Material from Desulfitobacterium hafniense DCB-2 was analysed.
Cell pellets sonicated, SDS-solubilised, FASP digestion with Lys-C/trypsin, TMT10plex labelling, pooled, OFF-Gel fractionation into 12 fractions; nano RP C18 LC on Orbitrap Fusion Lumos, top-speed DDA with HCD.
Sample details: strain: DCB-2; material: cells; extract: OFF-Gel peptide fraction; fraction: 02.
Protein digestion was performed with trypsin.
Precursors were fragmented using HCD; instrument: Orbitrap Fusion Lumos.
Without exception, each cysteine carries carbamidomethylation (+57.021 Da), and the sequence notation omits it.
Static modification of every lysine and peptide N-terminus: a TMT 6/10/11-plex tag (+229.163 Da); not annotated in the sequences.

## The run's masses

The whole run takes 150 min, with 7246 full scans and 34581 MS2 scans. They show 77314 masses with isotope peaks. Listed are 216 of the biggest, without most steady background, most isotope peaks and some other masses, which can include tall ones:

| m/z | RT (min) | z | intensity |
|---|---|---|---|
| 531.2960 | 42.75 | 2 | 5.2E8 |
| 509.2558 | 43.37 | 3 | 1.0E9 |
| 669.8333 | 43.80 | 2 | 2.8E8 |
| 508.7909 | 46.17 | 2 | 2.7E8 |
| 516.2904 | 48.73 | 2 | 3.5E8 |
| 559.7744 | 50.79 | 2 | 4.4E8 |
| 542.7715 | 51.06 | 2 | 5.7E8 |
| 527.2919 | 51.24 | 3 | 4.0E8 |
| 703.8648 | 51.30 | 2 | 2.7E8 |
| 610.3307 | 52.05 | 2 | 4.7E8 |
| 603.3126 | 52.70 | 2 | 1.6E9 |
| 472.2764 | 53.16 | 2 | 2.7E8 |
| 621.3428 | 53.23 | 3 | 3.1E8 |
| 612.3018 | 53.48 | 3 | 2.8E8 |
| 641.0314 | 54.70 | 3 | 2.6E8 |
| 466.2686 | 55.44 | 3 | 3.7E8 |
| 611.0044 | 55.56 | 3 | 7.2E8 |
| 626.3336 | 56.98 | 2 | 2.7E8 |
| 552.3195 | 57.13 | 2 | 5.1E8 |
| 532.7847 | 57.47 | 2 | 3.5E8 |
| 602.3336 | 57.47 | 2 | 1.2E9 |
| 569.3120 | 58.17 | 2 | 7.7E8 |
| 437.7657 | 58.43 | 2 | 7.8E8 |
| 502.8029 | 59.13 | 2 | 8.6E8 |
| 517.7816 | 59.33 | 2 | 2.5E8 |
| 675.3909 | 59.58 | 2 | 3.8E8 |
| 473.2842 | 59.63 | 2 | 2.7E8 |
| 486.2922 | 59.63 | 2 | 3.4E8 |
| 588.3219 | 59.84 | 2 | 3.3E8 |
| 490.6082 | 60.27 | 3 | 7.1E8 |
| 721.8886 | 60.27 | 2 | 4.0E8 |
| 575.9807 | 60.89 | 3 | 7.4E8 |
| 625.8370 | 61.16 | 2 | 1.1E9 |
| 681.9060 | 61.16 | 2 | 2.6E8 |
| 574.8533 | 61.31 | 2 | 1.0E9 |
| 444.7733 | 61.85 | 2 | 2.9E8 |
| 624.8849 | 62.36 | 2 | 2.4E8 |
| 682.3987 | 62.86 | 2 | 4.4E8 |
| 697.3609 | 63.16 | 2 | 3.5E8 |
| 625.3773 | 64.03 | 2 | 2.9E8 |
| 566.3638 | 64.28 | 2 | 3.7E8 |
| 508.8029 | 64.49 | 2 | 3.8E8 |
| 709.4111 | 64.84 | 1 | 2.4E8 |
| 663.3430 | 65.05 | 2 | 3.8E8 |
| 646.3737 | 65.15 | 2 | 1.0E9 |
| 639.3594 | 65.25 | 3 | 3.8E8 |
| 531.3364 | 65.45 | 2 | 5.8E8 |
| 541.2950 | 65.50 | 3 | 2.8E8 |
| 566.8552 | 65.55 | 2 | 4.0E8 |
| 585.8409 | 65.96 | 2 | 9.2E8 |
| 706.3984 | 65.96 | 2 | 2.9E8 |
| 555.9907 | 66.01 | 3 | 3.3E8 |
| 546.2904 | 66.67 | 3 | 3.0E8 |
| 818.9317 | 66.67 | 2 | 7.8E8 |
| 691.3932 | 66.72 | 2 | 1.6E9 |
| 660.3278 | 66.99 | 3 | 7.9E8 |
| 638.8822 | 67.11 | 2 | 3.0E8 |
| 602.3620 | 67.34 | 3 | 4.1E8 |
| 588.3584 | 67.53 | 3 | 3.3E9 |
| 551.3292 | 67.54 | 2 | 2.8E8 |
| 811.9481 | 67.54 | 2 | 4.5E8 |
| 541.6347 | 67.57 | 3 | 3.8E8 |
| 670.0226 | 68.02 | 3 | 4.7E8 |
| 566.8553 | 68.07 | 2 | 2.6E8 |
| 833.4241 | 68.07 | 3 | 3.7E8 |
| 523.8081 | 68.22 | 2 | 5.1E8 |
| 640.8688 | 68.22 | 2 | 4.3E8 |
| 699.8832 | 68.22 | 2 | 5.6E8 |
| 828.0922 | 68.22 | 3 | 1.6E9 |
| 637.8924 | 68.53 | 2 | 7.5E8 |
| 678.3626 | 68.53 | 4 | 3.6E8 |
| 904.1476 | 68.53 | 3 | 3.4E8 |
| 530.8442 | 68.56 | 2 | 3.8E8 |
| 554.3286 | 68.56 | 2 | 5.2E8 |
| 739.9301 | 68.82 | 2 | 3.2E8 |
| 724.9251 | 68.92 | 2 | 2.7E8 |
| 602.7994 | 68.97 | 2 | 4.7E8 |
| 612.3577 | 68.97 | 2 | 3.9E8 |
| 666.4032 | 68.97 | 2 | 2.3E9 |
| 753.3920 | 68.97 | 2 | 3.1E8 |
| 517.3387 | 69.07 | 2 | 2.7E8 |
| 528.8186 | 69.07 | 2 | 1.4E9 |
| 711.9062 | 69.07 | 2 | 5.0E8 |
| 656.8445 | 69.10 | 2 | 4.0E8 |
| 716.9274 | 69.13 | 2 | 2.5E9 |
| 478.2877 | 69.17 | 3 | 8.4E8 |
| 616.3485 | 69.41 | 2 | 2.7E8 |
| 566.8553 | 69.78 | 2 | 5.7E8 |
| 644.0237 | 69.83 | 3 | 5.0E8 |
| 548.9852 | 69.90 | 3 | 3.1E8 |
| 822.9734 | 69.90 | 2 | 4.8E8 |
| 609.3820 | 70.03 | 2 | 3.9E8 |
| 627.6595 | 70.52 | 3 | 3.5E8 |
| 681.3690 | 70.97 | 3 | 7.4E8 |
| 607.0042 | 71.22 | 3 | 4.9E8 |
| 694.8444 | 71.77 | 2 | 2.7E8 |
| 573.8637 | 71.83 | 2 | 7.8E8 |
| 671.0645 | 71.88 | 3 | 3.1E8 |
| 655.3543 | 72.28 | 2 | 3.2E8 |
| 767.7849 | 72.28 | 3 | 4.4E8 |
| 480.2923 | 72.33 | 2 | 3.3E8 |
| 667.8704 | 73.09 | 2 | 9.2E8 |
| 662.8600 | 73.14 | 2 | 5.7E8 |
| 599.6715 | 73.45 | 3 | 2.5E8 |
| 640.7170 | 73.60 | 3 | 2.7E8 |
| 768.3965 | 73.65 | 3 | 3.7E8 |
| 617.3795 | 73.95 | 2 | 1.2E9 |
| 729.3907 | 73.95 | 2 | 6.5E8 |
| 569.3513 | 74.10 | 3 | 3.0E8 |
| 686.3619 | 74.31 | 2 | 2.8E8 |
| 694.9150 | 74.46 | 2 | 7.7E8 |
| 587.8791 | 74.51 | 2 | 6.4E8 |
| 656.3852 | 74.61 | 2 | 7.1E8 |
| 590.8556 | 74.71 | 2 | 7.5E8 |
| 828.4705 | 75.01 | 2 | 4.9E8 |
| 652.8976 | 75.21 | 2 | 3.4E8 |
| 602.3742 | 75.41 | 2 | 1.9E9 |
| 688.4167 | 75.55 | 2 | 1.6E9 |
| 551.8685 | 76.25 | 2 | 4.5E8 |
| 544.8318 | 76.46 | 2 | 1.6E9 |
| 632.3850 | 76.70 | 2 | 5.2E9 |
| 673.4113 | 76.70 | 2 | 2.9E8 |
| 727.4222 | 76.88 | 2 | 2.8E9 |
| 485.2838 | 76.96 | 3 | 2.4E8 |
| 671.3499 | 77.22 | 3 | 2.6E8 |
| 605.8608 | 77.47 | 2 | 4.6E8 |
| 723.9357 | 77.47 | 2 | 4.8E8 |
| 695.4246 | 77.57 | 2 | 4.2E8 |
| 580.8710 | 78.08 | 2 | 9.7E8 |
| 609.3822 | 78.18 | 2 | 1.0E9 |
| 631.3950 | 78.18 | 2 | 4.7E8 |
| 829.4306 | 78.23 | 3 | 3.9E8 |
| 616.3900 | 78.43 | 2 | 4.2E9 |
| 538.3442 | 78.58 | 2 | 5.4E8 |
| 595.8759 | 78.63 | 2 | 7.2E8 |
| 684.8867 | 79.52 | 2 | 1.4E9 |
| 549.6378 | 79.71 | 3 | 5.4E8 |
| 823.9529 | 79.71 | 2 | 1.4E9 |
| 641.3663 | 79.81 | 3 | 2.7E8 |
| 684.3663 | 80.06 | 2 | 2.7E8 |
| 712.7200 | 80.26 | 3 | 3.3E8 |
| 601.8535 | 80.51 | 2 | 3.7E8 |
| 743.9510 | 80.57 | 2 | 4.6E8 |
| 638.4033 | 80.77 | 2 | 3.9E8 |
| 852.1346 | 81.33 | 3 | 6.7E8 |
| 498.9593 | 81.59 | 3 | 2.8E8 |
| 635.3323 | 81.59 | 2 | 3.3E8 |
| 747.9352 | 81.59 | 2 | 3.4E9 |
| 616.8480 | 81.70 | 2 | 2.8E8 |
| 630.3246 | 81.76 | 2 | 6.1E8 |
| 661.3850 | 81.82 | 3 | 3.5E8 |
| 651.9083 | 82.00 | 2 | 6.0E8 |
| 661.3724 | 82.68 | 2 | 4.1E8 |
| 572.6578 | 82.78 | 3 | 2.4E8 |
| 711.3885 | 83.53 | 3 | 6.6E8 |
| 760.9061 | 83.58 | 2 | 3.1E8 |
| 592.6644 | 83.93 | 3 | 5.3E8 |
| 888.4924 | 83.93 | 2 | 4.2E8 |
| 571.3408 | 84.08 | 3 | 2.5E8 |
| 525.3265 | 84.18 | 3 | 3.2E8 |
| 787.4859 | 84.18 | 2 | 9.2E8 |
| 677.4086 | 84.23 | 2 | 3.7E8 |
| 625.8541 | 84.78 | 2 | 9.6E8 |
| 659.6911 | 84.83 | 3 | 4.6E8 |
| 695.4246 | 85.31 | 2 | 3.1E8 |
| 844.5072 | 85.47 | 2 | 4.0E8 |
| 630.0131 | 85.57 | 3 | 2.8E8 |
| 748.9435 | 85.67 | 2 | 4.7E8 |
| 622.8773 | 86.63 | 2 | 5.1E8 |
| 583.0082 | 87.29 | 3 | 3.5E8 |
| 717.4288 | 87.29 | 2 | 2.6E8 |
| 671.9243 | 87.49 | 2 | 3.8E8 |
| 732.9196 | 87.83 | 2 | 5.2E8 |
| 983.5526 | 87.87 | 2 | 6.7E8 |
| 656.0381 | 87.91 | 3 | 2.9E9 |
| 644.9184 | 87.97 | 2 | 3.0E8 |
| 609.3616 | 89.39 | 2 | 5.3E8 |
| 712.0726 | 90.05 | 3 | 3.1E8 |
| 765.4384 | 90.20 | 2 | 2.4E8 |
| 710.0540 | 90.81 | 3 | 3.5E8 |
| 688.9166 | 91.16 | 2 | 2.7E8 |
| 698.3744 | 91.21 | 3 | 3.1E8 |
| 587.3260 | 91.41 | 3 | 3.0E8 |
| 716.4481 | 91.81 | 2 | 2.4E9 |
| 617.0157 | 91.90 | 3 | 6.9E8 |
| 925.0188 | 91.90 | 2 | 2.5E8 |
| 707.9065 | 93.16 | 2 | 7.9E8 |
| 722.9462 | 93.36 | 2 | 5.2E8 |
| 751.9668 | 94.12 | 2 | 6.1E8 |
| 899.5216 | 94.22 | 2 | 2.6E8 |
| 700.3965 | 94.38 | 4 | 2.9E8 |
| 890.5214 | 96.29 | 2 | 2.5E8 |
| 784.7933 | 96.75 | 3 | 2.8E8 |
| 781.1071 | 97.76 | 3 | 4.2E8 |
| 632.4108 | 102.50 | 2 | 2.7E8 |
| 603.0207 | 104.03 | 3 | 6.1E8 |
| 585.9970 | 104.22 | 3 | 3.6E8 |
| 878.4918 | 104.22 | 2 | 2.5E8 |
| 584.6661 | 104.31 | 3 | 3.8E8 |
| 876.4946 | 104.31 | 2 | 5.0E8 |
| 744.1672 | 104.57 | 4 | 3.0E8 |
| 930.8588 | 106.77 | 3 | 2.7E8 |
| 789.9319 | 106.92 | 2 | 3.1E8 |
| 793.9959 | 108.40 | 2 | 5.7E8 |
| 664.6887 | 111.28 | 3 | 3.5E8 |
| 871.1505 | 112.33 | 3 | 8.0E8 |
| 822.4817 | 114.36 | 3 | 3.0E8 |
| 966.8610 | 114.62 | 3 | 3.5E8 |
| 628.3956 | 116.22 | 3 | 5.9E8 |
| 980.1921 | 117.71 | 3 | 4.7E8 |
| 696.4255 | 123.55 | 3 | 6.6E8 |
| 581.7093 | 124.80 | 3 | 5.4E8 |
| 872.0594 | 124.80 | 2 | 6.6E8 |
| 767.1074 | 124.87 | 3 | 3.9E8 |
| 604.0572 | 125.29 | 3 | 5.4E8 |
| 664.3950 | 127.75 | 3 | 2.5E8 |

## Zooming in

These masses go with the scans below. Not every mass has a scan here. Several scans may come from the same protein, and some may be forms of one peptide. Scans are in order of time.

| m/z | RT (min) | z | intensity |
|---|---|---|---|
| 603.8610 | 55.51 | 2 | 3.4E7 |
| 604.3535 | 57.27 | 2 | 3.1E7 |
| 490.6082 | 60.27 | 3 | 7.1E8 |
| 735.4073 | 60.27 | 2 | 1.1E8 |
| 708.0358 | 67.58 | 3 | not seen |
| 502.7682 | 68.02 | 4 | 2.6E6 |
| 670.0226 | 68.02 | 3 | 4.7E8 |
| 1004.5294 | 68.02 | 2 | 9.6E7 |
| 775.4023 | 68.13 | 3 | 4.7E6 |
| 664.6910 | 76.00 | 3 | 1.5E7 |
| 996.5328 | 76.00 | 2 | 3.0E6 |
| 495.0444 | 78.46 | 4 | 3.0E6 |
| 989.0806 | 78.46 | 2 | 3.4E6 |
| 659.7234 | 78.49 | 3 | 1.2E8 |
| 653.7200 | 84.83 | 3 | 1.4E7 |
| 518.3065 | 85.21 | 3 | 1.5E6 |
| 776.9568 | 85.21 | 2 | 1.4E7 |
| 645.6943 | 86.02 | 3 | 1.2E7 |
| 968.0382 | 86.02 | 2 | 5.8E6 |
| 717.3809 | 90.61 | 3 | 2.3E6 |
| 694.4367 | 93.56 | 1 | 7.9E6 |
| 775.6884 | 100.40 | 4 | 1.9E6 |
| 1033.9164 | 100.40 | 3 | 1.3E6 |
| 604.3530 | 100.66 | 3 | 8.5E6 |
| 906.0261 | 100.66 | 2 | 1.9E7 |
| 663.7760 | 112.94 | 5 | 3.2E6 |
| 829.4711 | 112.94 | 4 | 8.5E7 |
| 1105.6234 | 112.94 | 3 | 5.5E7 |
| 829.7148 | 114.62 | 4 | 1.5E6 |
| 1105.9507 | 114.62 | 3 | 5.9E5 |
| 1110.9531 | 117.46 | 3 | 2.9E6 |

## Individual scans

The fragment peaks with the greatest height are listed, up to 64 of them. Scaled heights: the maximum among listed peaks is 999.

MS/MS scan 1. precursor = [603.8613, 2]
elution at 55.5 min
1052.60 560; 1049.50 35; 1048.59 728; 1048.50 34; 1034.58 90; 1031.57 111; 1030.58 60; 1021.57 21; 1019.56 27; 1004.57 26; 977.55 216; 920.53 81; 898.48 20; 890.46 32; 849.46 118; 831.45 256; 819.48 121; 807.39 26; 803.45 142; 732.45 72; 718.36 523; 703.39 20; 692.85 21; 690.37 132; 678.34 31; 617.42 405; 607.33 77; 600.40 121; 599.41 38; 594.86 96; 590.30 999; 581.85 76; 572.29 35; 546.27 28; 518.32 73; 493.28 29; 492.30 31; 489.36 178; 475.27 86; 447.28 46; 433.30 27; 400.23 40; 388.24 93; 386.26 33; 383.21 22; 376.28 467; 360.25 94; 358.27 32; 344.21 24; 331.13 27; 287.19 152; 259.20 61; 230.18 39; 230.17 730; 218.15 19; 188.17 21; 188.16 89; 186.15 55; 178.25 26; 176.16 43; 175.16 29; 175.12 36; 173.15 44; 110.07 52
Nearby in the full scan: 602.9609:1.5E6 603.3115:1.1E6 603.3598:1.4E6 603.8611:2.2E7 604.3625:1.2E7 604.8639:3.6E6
Peptide matches:
1. GTSDQIK, 0.99
Protein: Putative cell wall binding repeat 2-containing protein (Dhaf_4483, B8FWI6)
Peak annotations:
376.28  y1
489.36  y2
617.42  y3
732.45  y4
819.48  y5
920.53  y6
287.19  b1
388.24  b2
475.27  b3
590.30  b4
718.36  b5
831.45  b6
358.27  y1-H2O
599.41  y3-H2O
600.40  y3-NH3
572.29  b4-H2O
259.20  a1
360.25  a2
447.28  a3
690.37  a5
803.45  a6
594.86  prec-H2O 2+
331.13  int SDQ
230.17  tag ion

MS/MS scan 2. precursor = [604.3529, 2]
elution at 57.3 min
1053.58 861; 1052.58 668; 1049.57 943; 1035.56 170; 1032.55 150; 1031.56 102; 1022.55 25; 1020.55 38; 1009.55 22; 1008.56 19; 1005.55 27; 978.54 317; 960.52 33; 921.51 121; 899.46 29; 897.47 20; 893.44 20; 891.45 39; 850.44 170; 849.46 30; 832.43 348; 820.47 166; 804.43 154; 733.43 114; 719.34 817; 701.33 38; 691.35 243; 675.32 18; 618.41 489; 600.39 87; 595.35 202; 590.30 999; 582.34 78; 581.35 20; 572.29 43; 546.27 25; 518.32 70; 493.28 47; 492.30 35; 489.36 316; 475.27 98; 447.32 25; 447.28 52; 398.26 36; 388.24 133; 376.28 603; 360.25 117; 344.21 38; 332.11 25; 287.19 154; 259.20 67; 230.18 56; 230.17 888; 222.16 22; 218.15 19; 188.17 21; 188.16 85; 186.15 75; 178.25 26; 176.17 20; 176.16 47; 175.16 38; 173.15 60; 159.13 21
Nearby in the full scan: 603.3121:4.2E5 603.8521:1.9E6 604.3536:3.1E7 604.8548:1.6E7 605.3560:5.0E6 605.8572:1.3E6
Relative to scan 1, the neutral mass is about 0.98 Da heavier. The peaks in common include that scan's b1, b2, b3, b4, y1 and y2. Moved by the same mass: that scan's b5 to 719.34, b6 to 832.43, y3 to 618.41, y4 to 733.43, y5 to 820.47.
Peptide matches:
1. GTSDQ[Deamidated]IK, 0.99
Protein: Putative cell wall binding repeat 2-containing protein (Dhaf_4483, B8FWI6)
Peak annotations:
376.28  y1
489.36  y2
618.41  y3
733.43  y4
820.47  y5
921.51  y6
287.19  b1
388.24  b2
475.27  b3
590.30  b4
719.34  b5
832.43  b6
600.39  y3-H2O
572.29  b4-H2O
701.33  b5-H2O
259.20  a1
360.25  a2
447.28  a3
691.35  a5
804.43  a6
595.35  prec-H2O 2+
332.11  int SDQ[Deamidated]
230.17  tag ion

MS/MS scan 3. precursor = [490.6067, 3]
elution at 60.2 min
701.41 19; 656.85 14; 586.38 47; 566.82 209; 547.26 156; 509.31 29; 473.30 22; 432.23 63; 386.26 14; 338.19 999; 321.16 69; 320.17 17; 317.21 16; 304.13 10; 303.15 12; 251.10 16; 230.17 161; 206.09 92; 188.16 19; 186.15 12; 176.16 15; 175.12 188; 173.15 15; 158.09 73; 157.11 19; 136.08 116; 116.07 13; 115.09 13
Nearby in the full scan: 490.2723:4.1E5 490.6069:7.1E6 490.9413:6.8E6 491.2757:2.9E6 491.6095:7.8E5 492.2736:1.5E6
Peptide matches:
1. SDDIKDYR, 0.99
Protein: Putative cell wall binding repeat 2-containing protein (Dhaf_4483, B8FWI6)
Peak annotations:
175.12  y1
338.19  y2
317.21  b1
432.23  b2
547.26  b3
509.31  b5 2+
566.82  b6 2+
157.11  y1-H2O
158.09  y1-NH3
320.17  y2-H2O
321.16  y2-NH3
473.30  int KD
586.38  int DIK
701.41  int DDIK
136.08  imm Y
230.17  tag ion

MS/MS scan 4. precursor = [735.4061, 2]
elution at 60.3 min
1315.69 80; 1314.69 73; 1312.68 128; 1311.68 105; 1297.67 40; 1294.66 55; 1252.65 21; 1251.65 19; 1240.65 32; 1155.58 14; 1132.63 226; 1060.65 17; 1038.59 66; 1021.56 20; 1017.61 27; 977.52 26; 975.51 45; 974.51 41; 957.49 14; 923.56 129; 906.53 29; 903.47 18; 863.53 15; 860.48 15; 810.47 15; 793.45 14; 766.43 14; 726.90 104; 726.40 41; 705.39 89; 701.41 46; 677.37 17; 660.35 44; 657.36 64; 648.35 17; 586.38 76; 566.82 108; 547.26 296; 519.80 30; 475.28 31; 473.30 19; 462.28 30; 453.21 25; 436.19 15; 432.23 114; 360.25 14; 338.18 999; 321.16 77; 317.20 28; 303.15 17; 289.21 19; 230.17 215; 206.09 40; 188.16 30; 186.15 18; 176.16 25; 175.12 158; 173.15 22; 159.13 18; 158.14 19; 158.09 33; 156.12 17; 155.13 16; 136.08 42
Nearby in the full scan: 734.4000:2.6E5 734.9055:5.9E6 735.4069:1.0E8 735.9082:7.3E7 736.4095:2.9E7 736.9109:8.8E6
Same neutral mass as scan 3, at another charge and at about the same time. Recurring here: scan 3's b1, b2, b3, b6 2+, y1 and y2.
Peptide matches:
1. SDDIKDYR, 0.99
Protein: Putative cell wall binding repeat 2-containing protein (Dhaf_4483, B8FWI6)
Peak annotations:
175.12  y1
338.18  y2
453.21  y3
810.47  y4
923.56  y5
462.28  y5 2+
1038.59  y6
519.80  y6 2+
317.20  b1
432.23  b2
547.26  b3
660.35  b4
1017.61  b5
1132.63  b6
566.82  b6 2+
648.35  b7 2+
158.09  y1-NH3
321.16  y2-NH3
436.19  y3-NH3
793.45  y4-NH3
906.53  y5-NH3
1021.56  y6-NH3
289.21  a1
726.40  prec-H2O 2+
726.90  prec-NH3 2+
473.30  int KD
586.38  int DIK
701.41  int DDIK
136.08  imm Y
230.17  tag ion

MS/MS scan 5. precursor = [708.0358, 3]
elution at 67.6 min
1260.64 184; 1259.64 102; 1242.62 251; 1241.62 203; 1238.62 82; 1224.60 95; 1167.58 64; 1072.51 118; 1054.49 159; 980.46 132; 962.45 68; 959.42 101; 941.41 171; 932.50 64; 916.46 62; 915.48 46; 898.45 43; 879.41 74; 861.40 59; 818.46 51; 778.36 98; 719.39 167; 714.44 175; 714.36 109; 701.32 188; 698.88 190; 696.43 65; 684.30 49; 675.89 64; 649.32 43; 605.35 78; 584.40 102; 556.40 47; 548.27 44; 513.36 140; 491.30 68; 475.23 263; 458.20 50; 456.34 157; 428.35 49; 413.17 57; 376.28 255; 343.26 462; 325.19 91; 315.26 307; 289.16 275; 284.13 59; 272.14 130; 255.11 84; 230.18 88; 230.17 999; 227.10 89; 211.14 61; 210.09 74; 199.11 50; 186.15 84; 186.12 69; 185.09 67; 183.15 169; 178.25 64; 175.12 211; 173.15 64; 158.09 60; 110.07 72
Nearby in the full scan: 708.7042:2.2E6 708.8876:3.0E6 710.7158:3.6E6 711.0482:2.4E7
Peptide matches:
1. NM[Oxidation]GTETTPINVNNDK, 0.99
Protein: Putative cell wall binding repeat 2-containing protein (Dhaf_4483, B8FWI6)
Peak annotations:
376.28  y1
491.30  y2
605.35  y3
719.39  y4
818.46  y5
932.50  y6
548.27  b3
649.32  b4
778.36  b5
879.41  b6
980.46  b7
915.48  y6-NH3
714.36  b5-CH4SO
861.40  b6-H2O
916.46  b7-CH4SO
962.45  b7-H2O
230.17  tag ion

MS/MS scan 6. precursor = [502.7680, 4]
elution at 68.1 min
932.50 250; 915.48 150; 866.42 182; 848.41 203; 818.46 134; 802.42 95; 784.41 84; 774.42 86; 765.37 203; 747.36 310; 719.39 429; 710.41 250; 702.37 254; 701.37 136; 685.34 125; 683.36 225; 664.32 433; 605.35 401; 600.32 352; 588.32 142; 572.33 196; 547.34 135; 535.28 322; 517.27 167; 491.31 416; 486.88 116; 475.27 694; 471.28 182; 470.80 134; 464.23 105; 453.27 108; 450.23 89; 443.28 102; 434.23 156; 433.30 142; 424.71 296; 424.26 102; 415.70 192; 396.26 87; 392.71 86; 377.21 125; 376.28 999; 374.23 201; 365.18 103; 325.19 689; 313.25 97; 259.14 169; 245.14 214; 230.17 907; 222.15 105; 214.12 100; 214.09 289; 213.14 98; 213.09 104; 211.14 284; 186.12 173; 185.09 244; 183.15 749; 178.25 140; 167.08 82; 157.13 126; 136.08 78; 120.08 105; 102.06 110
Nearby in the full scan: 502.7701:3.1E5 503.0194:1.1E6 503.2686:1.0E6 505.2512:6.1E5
Relative to scan 5, the neutral mass is about 114.04 Da lighter. Recurring here: that scan's y1, y2, y3, y4, y5 and y6. Shifted by that mass: scan 5's b3 to 434.23 (b2 here), b4 to 535.28 (b3 here), b5 to 664.32 (b4 here), b6 to 765.37 (b5 here), b7 to 866.42 (b6 here).
Peptide matches:
1. M[Oxidation]GTETTPINVNNDK, 0.99
Protein: Putative cell wall binding repeat 2-containing protein (Dhaf_4483, B8FWI6)
Peak annotations:
376.28  y1
491.31  y2
605.35  y3
719.39  y4
818.46  y5
932.50  y6
377.21  b1
434.23  b2
535.28  b3
664.32  b4
765.37  b5
866.42  b6
588.32  y3-NH3
702.37  y4-NH3
915.48  y6-NH3
471.28  b3-CH4SO
517.27  b3-H2O
600.32  b4-CH4SO
701.37  b5-CH4SO
747.36  b5-H2O
802.42  b6-CH4SO
848.41  b6-H2O
325.19  int PIN
424.26  int PINV
102.06  imm E
230.17  tag ion

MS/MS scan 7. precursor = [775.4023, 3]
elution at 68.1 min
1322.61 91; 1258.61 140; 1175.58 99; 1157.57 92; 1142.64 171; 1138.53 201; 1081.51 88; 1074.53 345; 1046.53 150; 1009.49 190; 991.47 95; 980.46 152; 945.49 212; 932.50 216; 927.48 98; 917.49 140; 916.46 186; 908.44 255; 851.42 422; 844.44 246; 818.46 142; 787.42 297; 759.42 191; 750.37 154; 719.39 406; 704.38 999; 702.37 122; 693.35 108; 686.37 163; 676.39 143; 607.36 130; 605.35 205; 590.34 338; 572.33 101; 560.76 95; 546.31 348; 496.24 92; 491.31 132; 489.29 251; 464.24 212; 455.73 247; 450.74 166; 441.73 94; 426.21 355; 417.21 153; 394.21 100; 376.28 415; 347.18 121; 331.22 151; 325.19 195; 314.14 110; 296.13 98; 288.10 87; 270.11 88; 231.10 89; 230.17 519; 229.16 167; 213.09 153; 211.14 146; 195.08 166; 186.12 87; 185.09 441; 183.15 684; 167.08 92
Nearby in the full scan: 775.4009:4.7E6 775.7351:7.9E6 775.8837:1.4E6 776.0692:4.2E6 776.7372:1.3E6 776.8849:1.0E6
Compared with scan 5, the neutral mass is about 202.10 Da heavier. The peaks in common include scan 5's y1, y2, y3, y4, y5 and y6. Shifted by that mass: scan 5's b3 to 750.37 (b5 here), b4 to 851.42 (b6 here), b5 to 980.46 (b7 here), b6 to 1081.51 (b8 here).
Peptide matches:
1. TTNM[Oxidation]GTETTPINVNNDK, 0.99
Protein: Putative cell wall binding repeat 2-containing protein (Dhaf_4483, B8FWI6)
Peak annotations:
376.28  y1
491.31  y2
605.35  y3
719.39  y4
818.46  y5
932.50  y6
1142.64  y8
331.22  b1
546.31  b3
693.35  b4
750.37  b5
851.42  b6
980.46  b7
1081.51  b8
702.37  y4-NH3
686.37  b5-CH4SO
787.42  b6-CH4SO
916.46  b7-CH4SO
325.19  int PIN
230.17  tag ion

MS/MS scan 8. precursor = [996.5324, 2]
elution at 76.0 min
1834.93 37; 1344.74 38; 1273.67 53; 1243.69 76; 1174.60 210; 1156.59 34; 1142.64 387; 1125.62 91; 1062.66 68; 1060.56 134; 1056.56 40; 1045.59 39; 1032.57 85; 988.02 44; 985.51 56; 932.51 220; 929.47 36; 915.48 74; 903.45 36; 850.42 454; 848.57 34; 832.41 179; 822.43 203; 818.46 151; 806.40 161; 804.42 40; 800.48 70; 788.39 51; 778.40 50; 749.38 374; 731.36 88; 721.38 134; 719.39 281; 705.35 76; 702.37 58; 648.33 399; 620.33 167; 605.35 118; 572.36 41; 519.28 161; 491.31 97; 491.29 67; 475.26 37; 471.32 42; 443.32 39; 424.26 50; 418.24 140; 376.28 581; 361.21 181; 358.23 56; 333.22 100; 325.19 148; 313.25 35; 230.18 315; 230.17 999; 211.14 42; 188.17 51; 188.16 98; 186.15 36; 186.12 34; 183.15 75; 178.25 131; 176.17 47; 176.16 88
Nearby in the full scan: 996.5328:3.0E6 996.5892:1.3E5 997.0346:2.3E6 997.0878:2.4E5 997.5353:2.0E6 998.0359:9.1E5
Relative to scan 6, the neutral mass is about 15.99 Da lighter. The peaks in common include scan 6's y1, y2, y3, y4, y5 and y6. Shifted by that mass: that scan's b1 to 361.21, b2 to 418.24, b3 to 519.28, b4 to 648.33, b5 to 749.38.
Peptide matches:
1. MGTETTPINVNNDK, 0.99
Protein: Putative cell wall binding repeat 2-containing protein (Dhaf_4483, B8FWI6)
Peak annotations:
376.28  y1
491.31  y2
605.35  y3
719.39  y4
818.46  y5
932.51  y6
1045.59  y7
1142.64  y8
1243.69  y9
1344.74  y10
361.21  b1
418.24  b2
519.28  b3
648.33  b4
749.38  b5
850.42  b6
1060.56  b8
1174.60  b9
1273.67  b10
702.37  y4-NH3
915.48  y6-NH3
1125.62  y8-NH3
731.36  b5-H2O
832.41  b6-H2O
929.47  b7-H2O
1156.59  b9-H2O
333.22  a1
491.29  a3
620.33  a4
721.38  a5
822.43  a6
1032.57  a8
988.02  prec-NH3 2+
183.15  int PI-CO
211.14  int PI
325.19  int PIN
424.26  int PINV
230.17  tag ion

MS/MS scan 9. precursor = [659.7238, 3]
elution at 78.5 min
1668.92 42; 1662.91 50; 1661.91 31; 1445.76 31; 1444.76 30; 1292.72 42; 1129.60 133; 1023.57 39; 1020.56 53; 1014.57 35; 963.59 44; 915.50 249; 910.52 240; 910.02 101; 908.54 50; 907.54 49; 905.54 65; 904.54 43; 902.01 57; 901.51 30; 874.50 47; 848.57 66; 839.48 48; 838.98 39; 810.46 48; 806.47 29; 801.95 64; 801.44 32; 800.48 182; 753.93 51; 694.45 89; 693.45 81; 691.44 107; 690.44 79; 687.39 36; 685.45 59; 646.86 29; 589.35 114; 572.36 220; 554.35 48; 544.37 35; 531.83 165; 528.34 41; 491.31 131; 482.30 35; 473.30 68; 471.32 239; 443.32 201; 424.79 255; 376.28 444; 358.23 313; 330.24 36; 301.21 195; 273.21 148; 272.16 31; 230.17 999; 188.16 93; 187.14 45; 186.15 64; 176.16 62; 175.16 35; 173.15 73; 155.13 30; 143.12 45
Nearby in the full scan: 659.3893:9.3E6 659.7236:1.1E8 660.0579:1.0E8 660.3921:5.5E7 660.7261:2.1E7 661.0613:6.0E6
Peptide matches:
1. AGITIDDVDKDK, 0.99
Protein: Putative cell wall binding repeat 2-containing protein (Dhaf_4483, B8FWI6)
Peak annotations:
376.28  y1
491.31  y2
848.57  y3
424.79  y3 2+
963.59  y4
482.30  y4 2+
531.83  y5 2+
589.35  y6 2+
1292.72  y7
646.86  y7 2+
753.93  y9 2+
838.98  y11 2+
301.21  b1
358.23  b2
471.32  b3
572.36  b4
685.45  b5
800.48  b6
915.50  b7
1014.57  b8
1129.60  b9
801.44  b11 2+
473.30  y2-H2O
554.35  b4-H2O
273.21  a1
330.24  a2
443.32  a3
544.37  a4
272.16  int GIT
687.39  int DVDK
230.17  tag ion
839.48  y11 2+ M+1

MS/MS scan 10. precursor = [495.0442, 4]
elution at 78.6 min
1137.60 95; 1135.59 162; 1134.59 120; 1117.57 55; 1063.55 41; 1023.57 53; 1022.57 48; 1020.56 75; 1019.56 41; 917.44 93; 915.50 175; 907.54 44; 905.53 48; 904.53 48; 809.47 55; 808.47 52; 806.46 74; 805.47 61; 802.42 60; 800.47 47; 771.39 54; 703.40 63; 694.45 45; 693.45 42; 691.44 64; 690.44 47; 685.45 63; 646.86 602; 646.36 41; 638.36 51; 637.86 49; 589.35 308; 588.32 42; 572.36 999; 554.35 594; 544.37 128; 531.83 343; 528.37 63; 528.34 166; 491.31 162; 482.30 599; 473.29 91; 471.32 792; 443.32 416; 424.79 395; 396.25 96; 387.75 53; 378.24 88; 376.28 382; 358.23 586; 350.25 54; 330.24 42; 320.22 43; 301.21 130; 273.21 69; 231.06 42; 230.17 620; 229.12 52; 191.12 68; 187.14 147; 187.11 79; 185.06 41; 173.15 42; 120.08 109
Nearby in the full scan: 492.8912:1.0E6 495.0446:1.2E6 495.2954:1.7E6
The same neutral mass as scan 9, at another charge and at about the same time. The peaks in common include scan 9's b7, y1, y2, y3 2+, y4 2+, y5 2+, y6 2+ and y7 2+.
Peptide matches:
1. AGITIDDVDKDK, 0.99
Protein: Putative cell wall binding repeat 2-containing protein (Dhaf_4483, B8FWI6)
Peak annotations:
376.28  y1
491.31  y2
424.79  y3 2+
482.30  y4 2+
531.83  y5 2+
589.35  y6 2+
646.86  y7 2+
703.40  y8 2+
301.21  b1
358.23  b2
471.32  b3
572.36  b4
685.45  b5
800.47  b6
915.50  b7
473.29  y2-H2O
637.86  y7-H2O 2+
554.35  b4-H2O
273.21  a1
330.24  a2
443.32  a3
544.37  a4
229.12  int ID
231.06  int DD
588.32  int DKD
230.17  tag ion
638.36  y7-H2O 2+ M+1

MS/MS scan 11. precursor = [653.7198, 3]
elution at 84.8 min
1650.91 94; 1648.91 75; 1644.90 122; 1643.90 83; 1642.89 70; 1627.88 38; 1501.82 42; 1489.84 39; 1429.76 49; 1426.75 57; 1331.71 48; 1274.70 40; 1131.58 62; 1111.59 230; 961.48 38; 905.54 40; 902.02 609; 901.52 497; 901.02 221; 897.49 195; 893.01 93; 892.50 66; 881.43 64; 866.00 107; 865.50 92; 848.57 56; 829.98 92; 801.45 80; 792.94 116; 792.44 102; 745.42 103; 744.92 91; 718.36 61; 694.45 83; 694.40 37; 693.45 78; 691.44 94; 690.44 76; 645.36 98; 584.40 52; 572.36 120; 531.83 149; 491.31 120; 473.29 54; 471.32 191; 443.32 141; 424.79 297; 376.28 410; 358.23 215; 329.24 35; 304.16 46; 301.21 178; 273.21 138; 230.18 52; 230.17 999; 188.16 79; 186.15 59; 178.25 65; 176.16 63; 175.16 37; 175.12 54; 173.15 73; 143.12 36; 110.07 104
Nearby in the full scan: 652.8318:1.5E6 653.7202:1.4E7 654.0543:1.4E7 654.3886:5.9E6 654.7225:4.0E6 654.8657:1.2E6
Peptide matches:
1. AGITID[Dehydrated]DVDKDK, 0.45
2. AGITIDD[Dehydrated]VDKDK, 0.45
The fragments leave the site open.
Protein: Putative cell wall binding repeat 2-containing protein (Dhaf_4483, B8FWI6)
Peak annotations (best match):
376.28  y1
491.31  y2
848.57  y3
424.79  y3 2+
531.83  y5 2+
1274.70  y7
694.40  y8 2+
744.92  y9 2+
829.98  y11 2+
301.21  b1
358.23  b2
471.32  b3
572.36  b4
897.49  b7
1111.59  b9
792.44  b11 2+
473.29  y2-H2O
273.21  a1
443.32  a3
230.17  tag ion
745.42  y9 2+ M+1
792.94  b11 2+ M+1

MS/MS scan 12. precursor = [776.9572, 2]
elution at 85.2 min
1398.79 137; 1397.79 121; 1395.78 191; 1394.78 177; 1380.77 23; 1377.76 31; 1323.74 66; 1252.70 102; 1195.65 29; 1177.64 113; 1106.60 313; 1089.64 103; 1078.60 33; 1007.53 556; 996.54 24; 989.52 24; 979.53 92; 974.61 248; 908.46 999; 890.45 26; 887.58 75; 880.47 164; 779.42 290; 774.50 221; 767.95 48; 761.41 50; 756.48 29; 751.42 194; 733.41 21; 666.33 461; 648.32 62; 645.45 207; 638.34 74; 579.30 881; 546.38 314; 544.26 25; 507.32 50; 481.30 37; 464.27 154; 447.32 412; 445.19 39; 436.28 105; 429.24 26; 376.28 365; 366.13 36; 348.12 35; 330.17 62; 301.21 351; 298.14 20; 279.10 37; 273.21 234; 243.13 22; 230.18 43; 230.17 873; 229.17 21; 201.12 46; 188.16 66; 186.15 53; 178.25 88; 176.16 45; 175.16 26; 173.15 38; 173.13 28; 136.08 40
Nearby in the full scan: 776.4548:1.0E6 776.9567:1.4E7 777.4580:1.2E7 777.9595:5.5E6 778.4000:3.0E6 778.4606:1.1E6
Peptide matches:
1. AYDSIEVVAK, 0.99
Protein: Putative cell wall binding repeat 2-containing protein (Dhaf_4483, B8FWI6)
Peak annotations:
376.28  y1
447.32  y2
546.38  y3
645.45  y4
774.50  y5
887.58  y6
974.61  y7
1089.64  y8
1252.70  y9
301.21  b1
464.27  b2
579.30  b3
666.33  b4
779.42  b5
908.46  b6
1007.53  b7
1106.60  b8
1177.64  b9
756.48  y5-H2O
648.32  b4-H2O
761.41  b5-H2O
890.45  b6-H2O
989.52  b7-H2O
273.21  a1
436.28  a2
638.34  a4
751.42  a5
880.47  a6
979.53  a7
1078.60  a8
767.95  prec-H2O 2+
173.13  int SI-CO
201.12  int SI
243.13  int IE
279.10  int YD
330.17  int SIE
348.12  int YDS-H2O
366.13  int YDS
429.24  int SIEV
445.19  int DSIE
136.08  imm Y
230.17  tag ion

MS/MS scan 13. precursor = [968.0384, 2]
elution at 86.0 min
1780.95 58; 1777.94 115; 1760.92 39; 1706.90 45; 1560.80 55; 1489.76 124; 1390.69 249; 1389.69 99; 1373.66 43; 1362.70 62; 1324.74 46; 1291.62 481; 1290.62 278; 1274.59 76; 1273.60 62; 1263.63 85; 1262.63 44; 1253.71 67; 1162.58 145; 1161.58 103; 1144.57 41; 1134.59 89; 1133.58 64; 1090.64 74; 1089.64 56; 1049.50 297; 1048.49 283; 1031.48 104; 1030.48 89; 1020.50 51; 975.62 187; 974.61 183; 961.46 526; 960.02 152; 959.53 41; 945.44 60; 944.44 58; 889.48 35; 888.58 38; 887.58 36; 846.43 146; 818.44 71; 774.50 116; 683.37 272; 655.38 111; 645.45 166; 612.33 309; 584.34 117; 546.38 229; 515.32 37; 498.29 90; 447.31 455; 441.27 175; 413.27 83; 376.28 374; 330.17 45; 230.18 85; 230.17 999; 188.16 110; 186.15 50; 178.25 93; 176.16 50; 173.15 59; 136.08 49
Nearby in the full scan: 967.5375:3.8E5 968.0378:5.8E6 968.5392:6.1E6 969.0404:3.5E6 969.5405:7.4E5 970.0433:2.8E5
Against scan 12, this peptide measures about 382.16 Da heavier. Recurring here: that scan's y1, y2, y3, y4, y5, y6, y7 and y8. Shifted by that mass: that scan's b1 to 683.37 (b5 here), b2 to 846.43 (b6 here), b3 to 961.46 (b7 here), b4 to 1048.49 (b8 here), b5 to 1161.58 (b9 here).
Peptide matches:
1. PNGNAYDSIEVVAK, 0.99
Protein: Putative cell wall binding repeat 2-containing protein (Dhaf_4483, B8FWI6)
Peak annotations:
376.28  y1
447.31  y2
546.38  y3
645.45  y4
774.50  y5
887.58  y6
974.61  y7
1089.64  y8
441.27  b2
498.29  b3
612.33  b4
683.37  b5
846.43  b6
961.46  b7
1048.49  b8
1161.58  b9
1290.62  b10
1389.69  b11
944.44  b7-NH3
1030.48  b8-H2O
1273.60  b10-NH3
413.27  a2
584.34  a4
655.38  a5
818.44  a6
1020.50  a8
1133.58  a9
1262.63  a10
959.53  prec-NH3 2+
330.17  int SIE
136.08  imm Y
230.17  tag ion
888.58  y6 M+1
945.44  b7-NH3 M+1
975.62  y7 M+1
1031.48  b8-H2O M+1
1049.50  b8 M+1
1090.64  y8 M+1
1134.59  a9 M+1
1162.58  b9 M+1
1274.59  b10-NH3 M+1

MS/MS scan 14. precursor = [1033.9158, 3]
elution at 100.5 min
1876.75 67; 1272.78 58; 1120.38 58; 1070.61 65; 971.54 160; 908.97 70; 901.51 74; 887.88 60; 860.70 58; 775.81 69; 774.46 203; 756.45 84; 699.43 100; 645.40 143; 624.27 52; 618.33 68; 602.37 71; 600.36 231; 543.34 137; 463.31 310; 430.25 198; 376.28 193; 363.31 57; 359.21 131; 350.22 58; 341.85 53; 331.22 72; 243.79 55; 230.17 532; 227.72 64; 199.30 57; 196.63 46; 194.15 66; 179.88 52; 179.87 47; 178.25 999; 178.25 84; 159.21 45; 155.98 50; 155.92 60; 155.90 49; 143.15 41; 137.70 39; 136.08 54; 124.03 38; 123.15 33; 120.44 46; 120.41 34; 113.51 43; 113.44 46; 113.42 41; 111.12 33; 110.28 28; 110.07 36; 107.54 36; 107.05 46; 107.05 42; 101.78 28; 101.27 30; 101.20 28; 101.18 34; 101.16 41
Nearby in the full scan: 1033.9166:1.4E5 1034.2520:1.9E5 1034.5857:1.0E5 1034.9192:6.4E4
Peptide matches:
1. EALGVGSGAVTFTLYDGTKPVDSK, 0.99
Protein: Putative cell wall binding repeat 2-containing protein (Dhaf_4483, B8FWI6)
Peak annotations:
376.28  y1
463.31  y2
774.46  y5
645.40  y8 2+
359.21  b1
430.25  b2
543.34  b3
600.36  b4
699.43  b5
756.45  b6
971.54  b9
1070.61  b10
331.22  a1
136.08  imm Y
230.17  tag ion

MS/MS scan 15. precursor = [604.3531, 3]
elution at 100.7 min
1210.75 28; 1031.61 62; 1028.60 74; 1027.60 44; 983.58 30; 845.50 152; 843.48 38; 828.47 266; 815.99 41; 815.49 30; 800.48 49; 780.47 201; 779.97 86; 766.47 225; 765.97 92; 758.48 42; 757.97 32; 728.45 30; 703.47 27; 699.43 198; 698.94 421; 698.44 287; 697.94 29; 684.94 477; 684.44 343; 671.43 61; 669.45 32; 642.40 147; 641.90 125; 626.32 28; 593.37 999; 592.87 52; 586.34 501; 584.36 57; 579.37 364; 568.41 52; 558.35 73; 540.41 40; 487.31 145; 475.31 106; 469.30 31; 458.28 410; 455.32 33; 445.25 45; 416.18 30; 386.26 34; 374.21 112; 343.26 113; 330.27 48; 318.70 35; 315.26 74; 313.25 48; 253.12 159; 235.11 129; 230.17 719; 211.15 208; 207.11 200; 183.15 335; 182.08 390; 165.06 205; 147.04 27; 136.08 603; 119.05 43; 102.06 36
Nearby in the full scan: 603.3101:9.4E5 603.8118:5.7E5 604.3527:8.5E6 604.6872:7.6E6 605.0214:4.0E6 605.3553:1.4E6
Peptide matches:
1. IDQLEKPIYAY, 0.99
Protein: Putative cell wall binding repeat 2-containing protein (Dhaf_4483, B8FWI6)
Peak annotations:
182.08  y1
253.12  y2
416.18  y3
626.32  y5
983.58  y6
343.26  b1
458.28  b2
586.34  b3
699.43  b4
828.47  b5
593.37  b6 2+
641.90  b7 2+
698.44  b8 2+
779.97  b9 2+
815.49  b10 2+
235.11  y2-H2O
584.36  b6-H2O 2+
315.26  a1
558.35  a3
671.43  a4
800.48  a5
183.15  int PI-CO
211.15  int PI
374.21  int PIY
445.25  int PIYA
455.32  int KP
469.30  int EK-H2O
487.31  int EK
568.41  int KPI
728.45  int QLEK
102.06  imm E
136.08  imm Y
230.17  tag ion
642.40  b7 2+ M+1
698.94  b8 2+ M+1
815.99  b10 2+ M+1

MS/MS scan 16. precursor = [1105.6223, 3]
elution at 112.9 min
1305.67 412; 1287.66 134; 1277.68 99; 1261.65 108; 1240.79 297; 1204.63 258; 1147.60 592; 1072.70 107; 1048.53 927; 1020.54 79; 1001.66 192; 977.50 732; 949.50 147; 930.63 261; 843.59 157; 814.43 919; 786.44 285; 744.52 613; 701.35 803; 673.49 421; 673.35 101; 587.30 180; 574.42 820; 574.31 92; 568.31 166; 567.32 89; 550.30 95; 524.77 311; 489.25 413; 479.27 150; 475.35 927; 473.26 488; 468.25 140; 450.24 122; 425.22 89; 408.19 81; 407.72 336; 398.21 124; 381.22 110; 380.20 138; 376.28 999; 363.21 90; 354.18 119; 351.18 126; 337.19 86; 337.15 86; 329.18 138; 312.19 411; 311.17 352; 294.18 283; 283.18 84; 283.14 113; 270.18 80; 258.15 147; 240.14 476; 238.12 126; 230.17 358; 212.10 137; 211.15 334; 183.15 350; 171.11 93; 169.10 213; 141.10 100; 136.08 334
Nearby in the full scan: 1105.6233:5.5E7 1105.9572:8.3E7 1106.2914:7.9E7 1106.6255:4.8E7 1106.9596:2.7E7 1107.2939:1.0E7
Peptide matches:
1. GADNNLYAVGTPLTSSVANPAAASVAVVVK, 0.99
Protein: Putative cell wall binding repeat 2-containing protein (Dhaf_4483, B8FWI6)
Peak annotations:
376.28  y1
475.35  y2
574.42  y3
673.49  y4
744.52  y5
843.59  y6
930.63  y7
1001.66  y8
1072.70  y9
1240.79  y11
473.26  b3
587.30  b4
701.35  b5
814.43  b6
977.50  b7
1048.53  b8
1147.60  b9
1204.63  b10
1305.67  b11
1287.66  b11-H2O
673.35  a5
786.44  a6
949.50  a7
1020.54  a8
1277.68  a11
141.10  int PA-CO
169.10  int PA
171.11  int AV
183.15  int PL-CO
211.15  int PL
212.10  int NP
240.14  int PAA
258.15  int VGT
270.18  int VAV
283.14  int ANP
294.18  int TPL-H2O
311.17  int PAAA
312.19  int TPL
329.18  int AVGT
354.18  int ANPA
398.21  int PAAAS
136.08  imm Y
230.17  tag ion

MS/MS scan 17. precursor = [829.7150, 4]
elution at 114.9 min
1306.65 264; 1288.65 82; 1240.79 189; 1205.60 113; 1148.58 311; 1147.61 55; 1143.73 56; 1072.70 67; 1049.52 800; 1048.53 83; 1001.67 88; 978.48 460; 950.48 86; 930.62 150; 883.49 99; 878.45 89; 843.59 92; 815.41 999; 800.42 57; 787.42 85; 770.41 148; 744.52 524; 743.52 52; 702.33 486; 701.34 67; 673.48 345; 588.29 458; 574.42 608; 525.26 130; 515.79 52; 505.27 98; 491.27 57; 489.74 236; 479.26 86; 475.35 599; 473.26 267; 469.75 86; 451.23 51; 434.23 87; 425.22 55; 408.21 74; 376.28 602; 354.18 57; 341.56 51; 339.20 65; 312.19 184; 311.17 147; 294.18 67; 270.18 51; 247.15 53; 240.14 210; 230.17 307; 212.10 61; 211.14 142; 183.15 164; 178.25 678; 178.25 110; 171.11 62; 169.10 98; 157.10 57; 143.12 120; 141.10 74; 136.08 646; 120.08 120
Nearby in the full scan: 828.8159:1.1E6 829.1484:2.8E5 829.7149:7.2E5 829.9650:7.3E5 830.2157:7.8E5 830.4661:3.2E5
Compared with scan 16, the neutral mass is about 0.99 Da heavier. Recurring here: scan 16's y3, y4, y5, y6, y7, y8, y9 and y11. Moved by the same mass: that scan's b4 to 588.29, b5 to 702.33, b6 to 815.41, b7 to 978.48, b8 to 1049.52.
Peptide matches:
1. GADN[Deamidated]NLYAVGTPLTSSVANPAAASVAVVVK, 0.95
Protein: Putative cell wall binding repeat 2-containing protein (Dhaf_4483, B8FWI6)
Peak annotations:
376.28  y1
475.35  y2
574.42  y3
673.48  y4
744.52  y5
843.59  y6
930.62  y7
1001.67  y8
1072.70  y9
1143.73  y10
1240.79  y11
473.26  b3
588.29  b4
702.33  b5
815.41  b6
978.48  b7
1049.52  b8
1148.58  b9
1205.60  b10
1306.65  b11
1288.65  b11-H2O
787.42  a6
950.48  a7
141.10  int PA-CO
143.12  int AV-CO
157.10  int VG
169.10  int PA
171.11  int AV
183.15  int PL-CO
211.14  int PL
212.10  int NP
240.14  int PAA
270.18  int VAV
294.18  int TPL-H2O
311.17  int PAAA
312.19  int TPL
354.18  int ANPA
136.08  imm Y
230.17  tag ion

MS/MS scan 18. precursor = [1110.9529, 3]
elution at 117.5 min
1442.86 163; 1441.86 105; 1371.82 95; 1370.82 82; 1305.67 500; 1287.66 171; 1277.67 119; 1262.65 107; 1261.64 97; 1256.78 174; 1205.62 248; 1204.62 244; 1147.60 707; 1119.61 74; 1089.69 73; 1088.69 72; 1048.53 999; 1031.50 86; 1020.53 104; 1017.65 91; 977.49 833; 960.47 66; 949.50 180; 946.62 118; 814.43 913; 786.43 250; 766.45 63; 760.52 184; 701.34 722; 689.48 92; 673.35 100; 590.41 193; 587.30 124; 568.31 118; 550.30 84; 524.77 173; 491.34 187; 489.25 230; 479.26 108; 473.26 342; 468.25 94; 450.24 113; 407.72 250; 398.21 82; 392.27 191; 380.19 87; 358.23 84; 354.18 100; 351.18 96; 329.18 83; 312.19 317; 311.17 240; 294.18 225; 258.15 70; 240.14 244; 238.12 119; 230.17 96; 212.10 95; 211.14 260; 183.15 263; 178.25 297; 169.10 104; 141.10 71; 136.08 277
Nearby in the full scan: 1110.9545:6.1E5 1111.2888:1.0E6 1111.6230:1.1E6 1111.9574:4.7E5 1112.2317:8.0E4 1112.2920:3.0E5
Peptide matches: unidentified

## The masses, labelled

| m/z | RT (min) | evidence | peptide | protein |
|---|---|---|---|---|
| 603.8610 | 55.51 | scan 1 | GTSDQIK | Putative cell wall binding repeat 2-containing protein (B8FWI6) |
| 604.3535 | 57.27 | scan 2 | GTSDQ[Deamidated]IK | Putative cell wall binding repeat 2-containing protein (B8FWI6) |
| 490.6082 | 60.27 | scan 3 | SDDIKDYR | Putative cell wall binding repeat 2-containing protein (B8FWI6) |
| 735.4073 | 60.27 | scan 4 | SDDIKDYR | Putative cell wall binding repeat 2-containing protein (B8FWI6) |
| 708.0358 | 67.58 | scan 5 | NM[Oxidation]GTETTPINVNNDK | Putative cell wall binding repeat 2-containing protein (B8FWI6) |
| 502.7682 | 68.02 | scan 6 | M[Oxidation]GTETTPINVNNDK | Putative cell wall binding repeat 2-containing protein (B8FWI6) |
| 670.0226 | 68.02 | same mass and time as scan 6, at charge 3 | M[Oxidation]GTETTPINVNNDK | Putative cell wall binding repeat 2-containing protein (B8FWI6) |
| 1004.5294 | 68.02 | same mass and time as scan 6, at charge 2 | M[Oxidation]GTETTPINVNNDK | Putative cell wall binding repeat 2-containing protein (B8FWI6) |
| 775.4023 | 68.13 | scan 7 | TTNM[Oxidation]GTETTPINVNNDK | Putative cell wall binding repeat 2-containing protein (B8FWI6) |
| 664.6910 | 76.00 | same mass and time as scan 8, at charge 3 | MGTETTPINVNNDK | Putative cell wall binding repeat 2-containing protein (B8FWI6) |
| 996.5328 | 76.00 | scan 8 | MGTETTPINVNNDK | Putative cell wall binding repeat 2-containing protein (B8FWI6) |
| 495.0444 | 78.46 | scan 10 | AGITIDDVDKDK | Putative cell wall binding repeat 2-containing protein (B8FWI6) |
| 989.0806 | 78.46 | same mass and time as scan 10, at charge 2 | AGITIDDVDKDK | Putative cell wall binding repeat 2-containing protein (B8FWI6) |
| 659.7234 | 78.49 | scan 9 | AGITIDDVDKDK | Putative cell wall binding repeat 2-containing protein (B8FWI6) |
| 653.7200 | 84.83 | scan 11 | AGITID[Dehydrated]DVDKDK (site uncertain) | Putative cell wall binding repeat 2-containing protein (B8FWI6) |
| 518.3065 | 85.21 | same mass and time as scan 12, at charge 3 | AYDSIEVVAK | Putative cell wall binding repeat 2-containing protein (B8FWI6) |
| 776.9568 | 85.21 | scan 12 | AYDSIEVVAK | Putative cell wall binding repeat 2-containing protein (B8FWI6) |
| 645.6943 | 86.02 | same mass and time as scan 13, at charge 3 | PNGNAYDSIEVVAK | Putative cell wall binding repeat 2-containing protein (B8FWI6) |
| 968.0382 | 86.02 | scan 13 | PNGNAYDSIEVVAK | Putative cell wall binding repeat 2-containing protein (B8FWI6) |
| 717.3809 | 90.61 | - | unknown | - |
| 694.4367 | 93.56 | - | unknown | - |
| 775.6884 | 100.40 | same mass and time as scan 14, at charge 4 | EALGVGSGAVTFTLYDGTKPVDSK | Putative cell wall binding repeat 2-containing protein (B8FWI6) |
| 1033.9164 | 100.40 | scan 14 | EALGVGSGAVTFTLYDGTKPVDSK | Putative cell wall binding repeat 2-containing protein (B8FWI6) |
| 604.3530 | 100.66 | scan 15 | IDQLEKPIYAY | Putative cell wall binding repeat 2-containing protein (B8FWI6) |
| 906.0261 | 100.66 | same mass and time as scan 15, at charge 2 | IDQLEKPIYAY | Putative cell wall binding repeat 2-containing protein (B8FWI6) |
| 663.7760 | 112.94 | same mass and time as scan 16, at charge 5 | GADNNLYAVGTPLTSSVANPAAASVAVVVK | Putative cell wall binding repeat 2-containing protein (B8FWI6) |
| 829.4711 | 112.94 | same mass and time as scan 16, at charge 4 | GADNNLYAVGTPLTSSVANPAAASVAVVVK | Putative cell wall binding repeat 2-containing protein (B8FWI6) |
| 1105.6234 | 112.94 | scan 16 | GADNNLYAVGTPLTSSVANPAAASVAVVVK | Putative cell wall binding repeat 2-containing protein (B8FWI6) |
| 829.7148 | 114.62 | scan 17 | GADN[Deamidated]NLYAVGTPLTSSVANPAAASVAVVVK | Putative cell wall binding repeat 2-containing protein (B8FWI6) |
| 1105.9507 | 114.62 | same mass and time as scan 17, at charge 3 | GADN[Deamidated]NLYAVGTPLTSSVANPAAASVAVVVK | Putative cell wall binding repeat 2-containing protein (B8FWI6) |
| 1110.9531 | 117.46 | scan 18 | unknown | - |

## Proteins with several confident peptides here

- Scans 1, 2, 3, 4, 5, 6, 7, 8, 9, 10, 11, 12, 13, 14, 15, 16 and 17: 11 peptides of Putative cell wall binding repeat 2-containing protein (Dhaf_4483, B8FWI6). These scans cover residues 821-837, 849-872, 881-899, 957-970, 990-1019, 1023-1034 and 1039-1045 of its 1135 residues.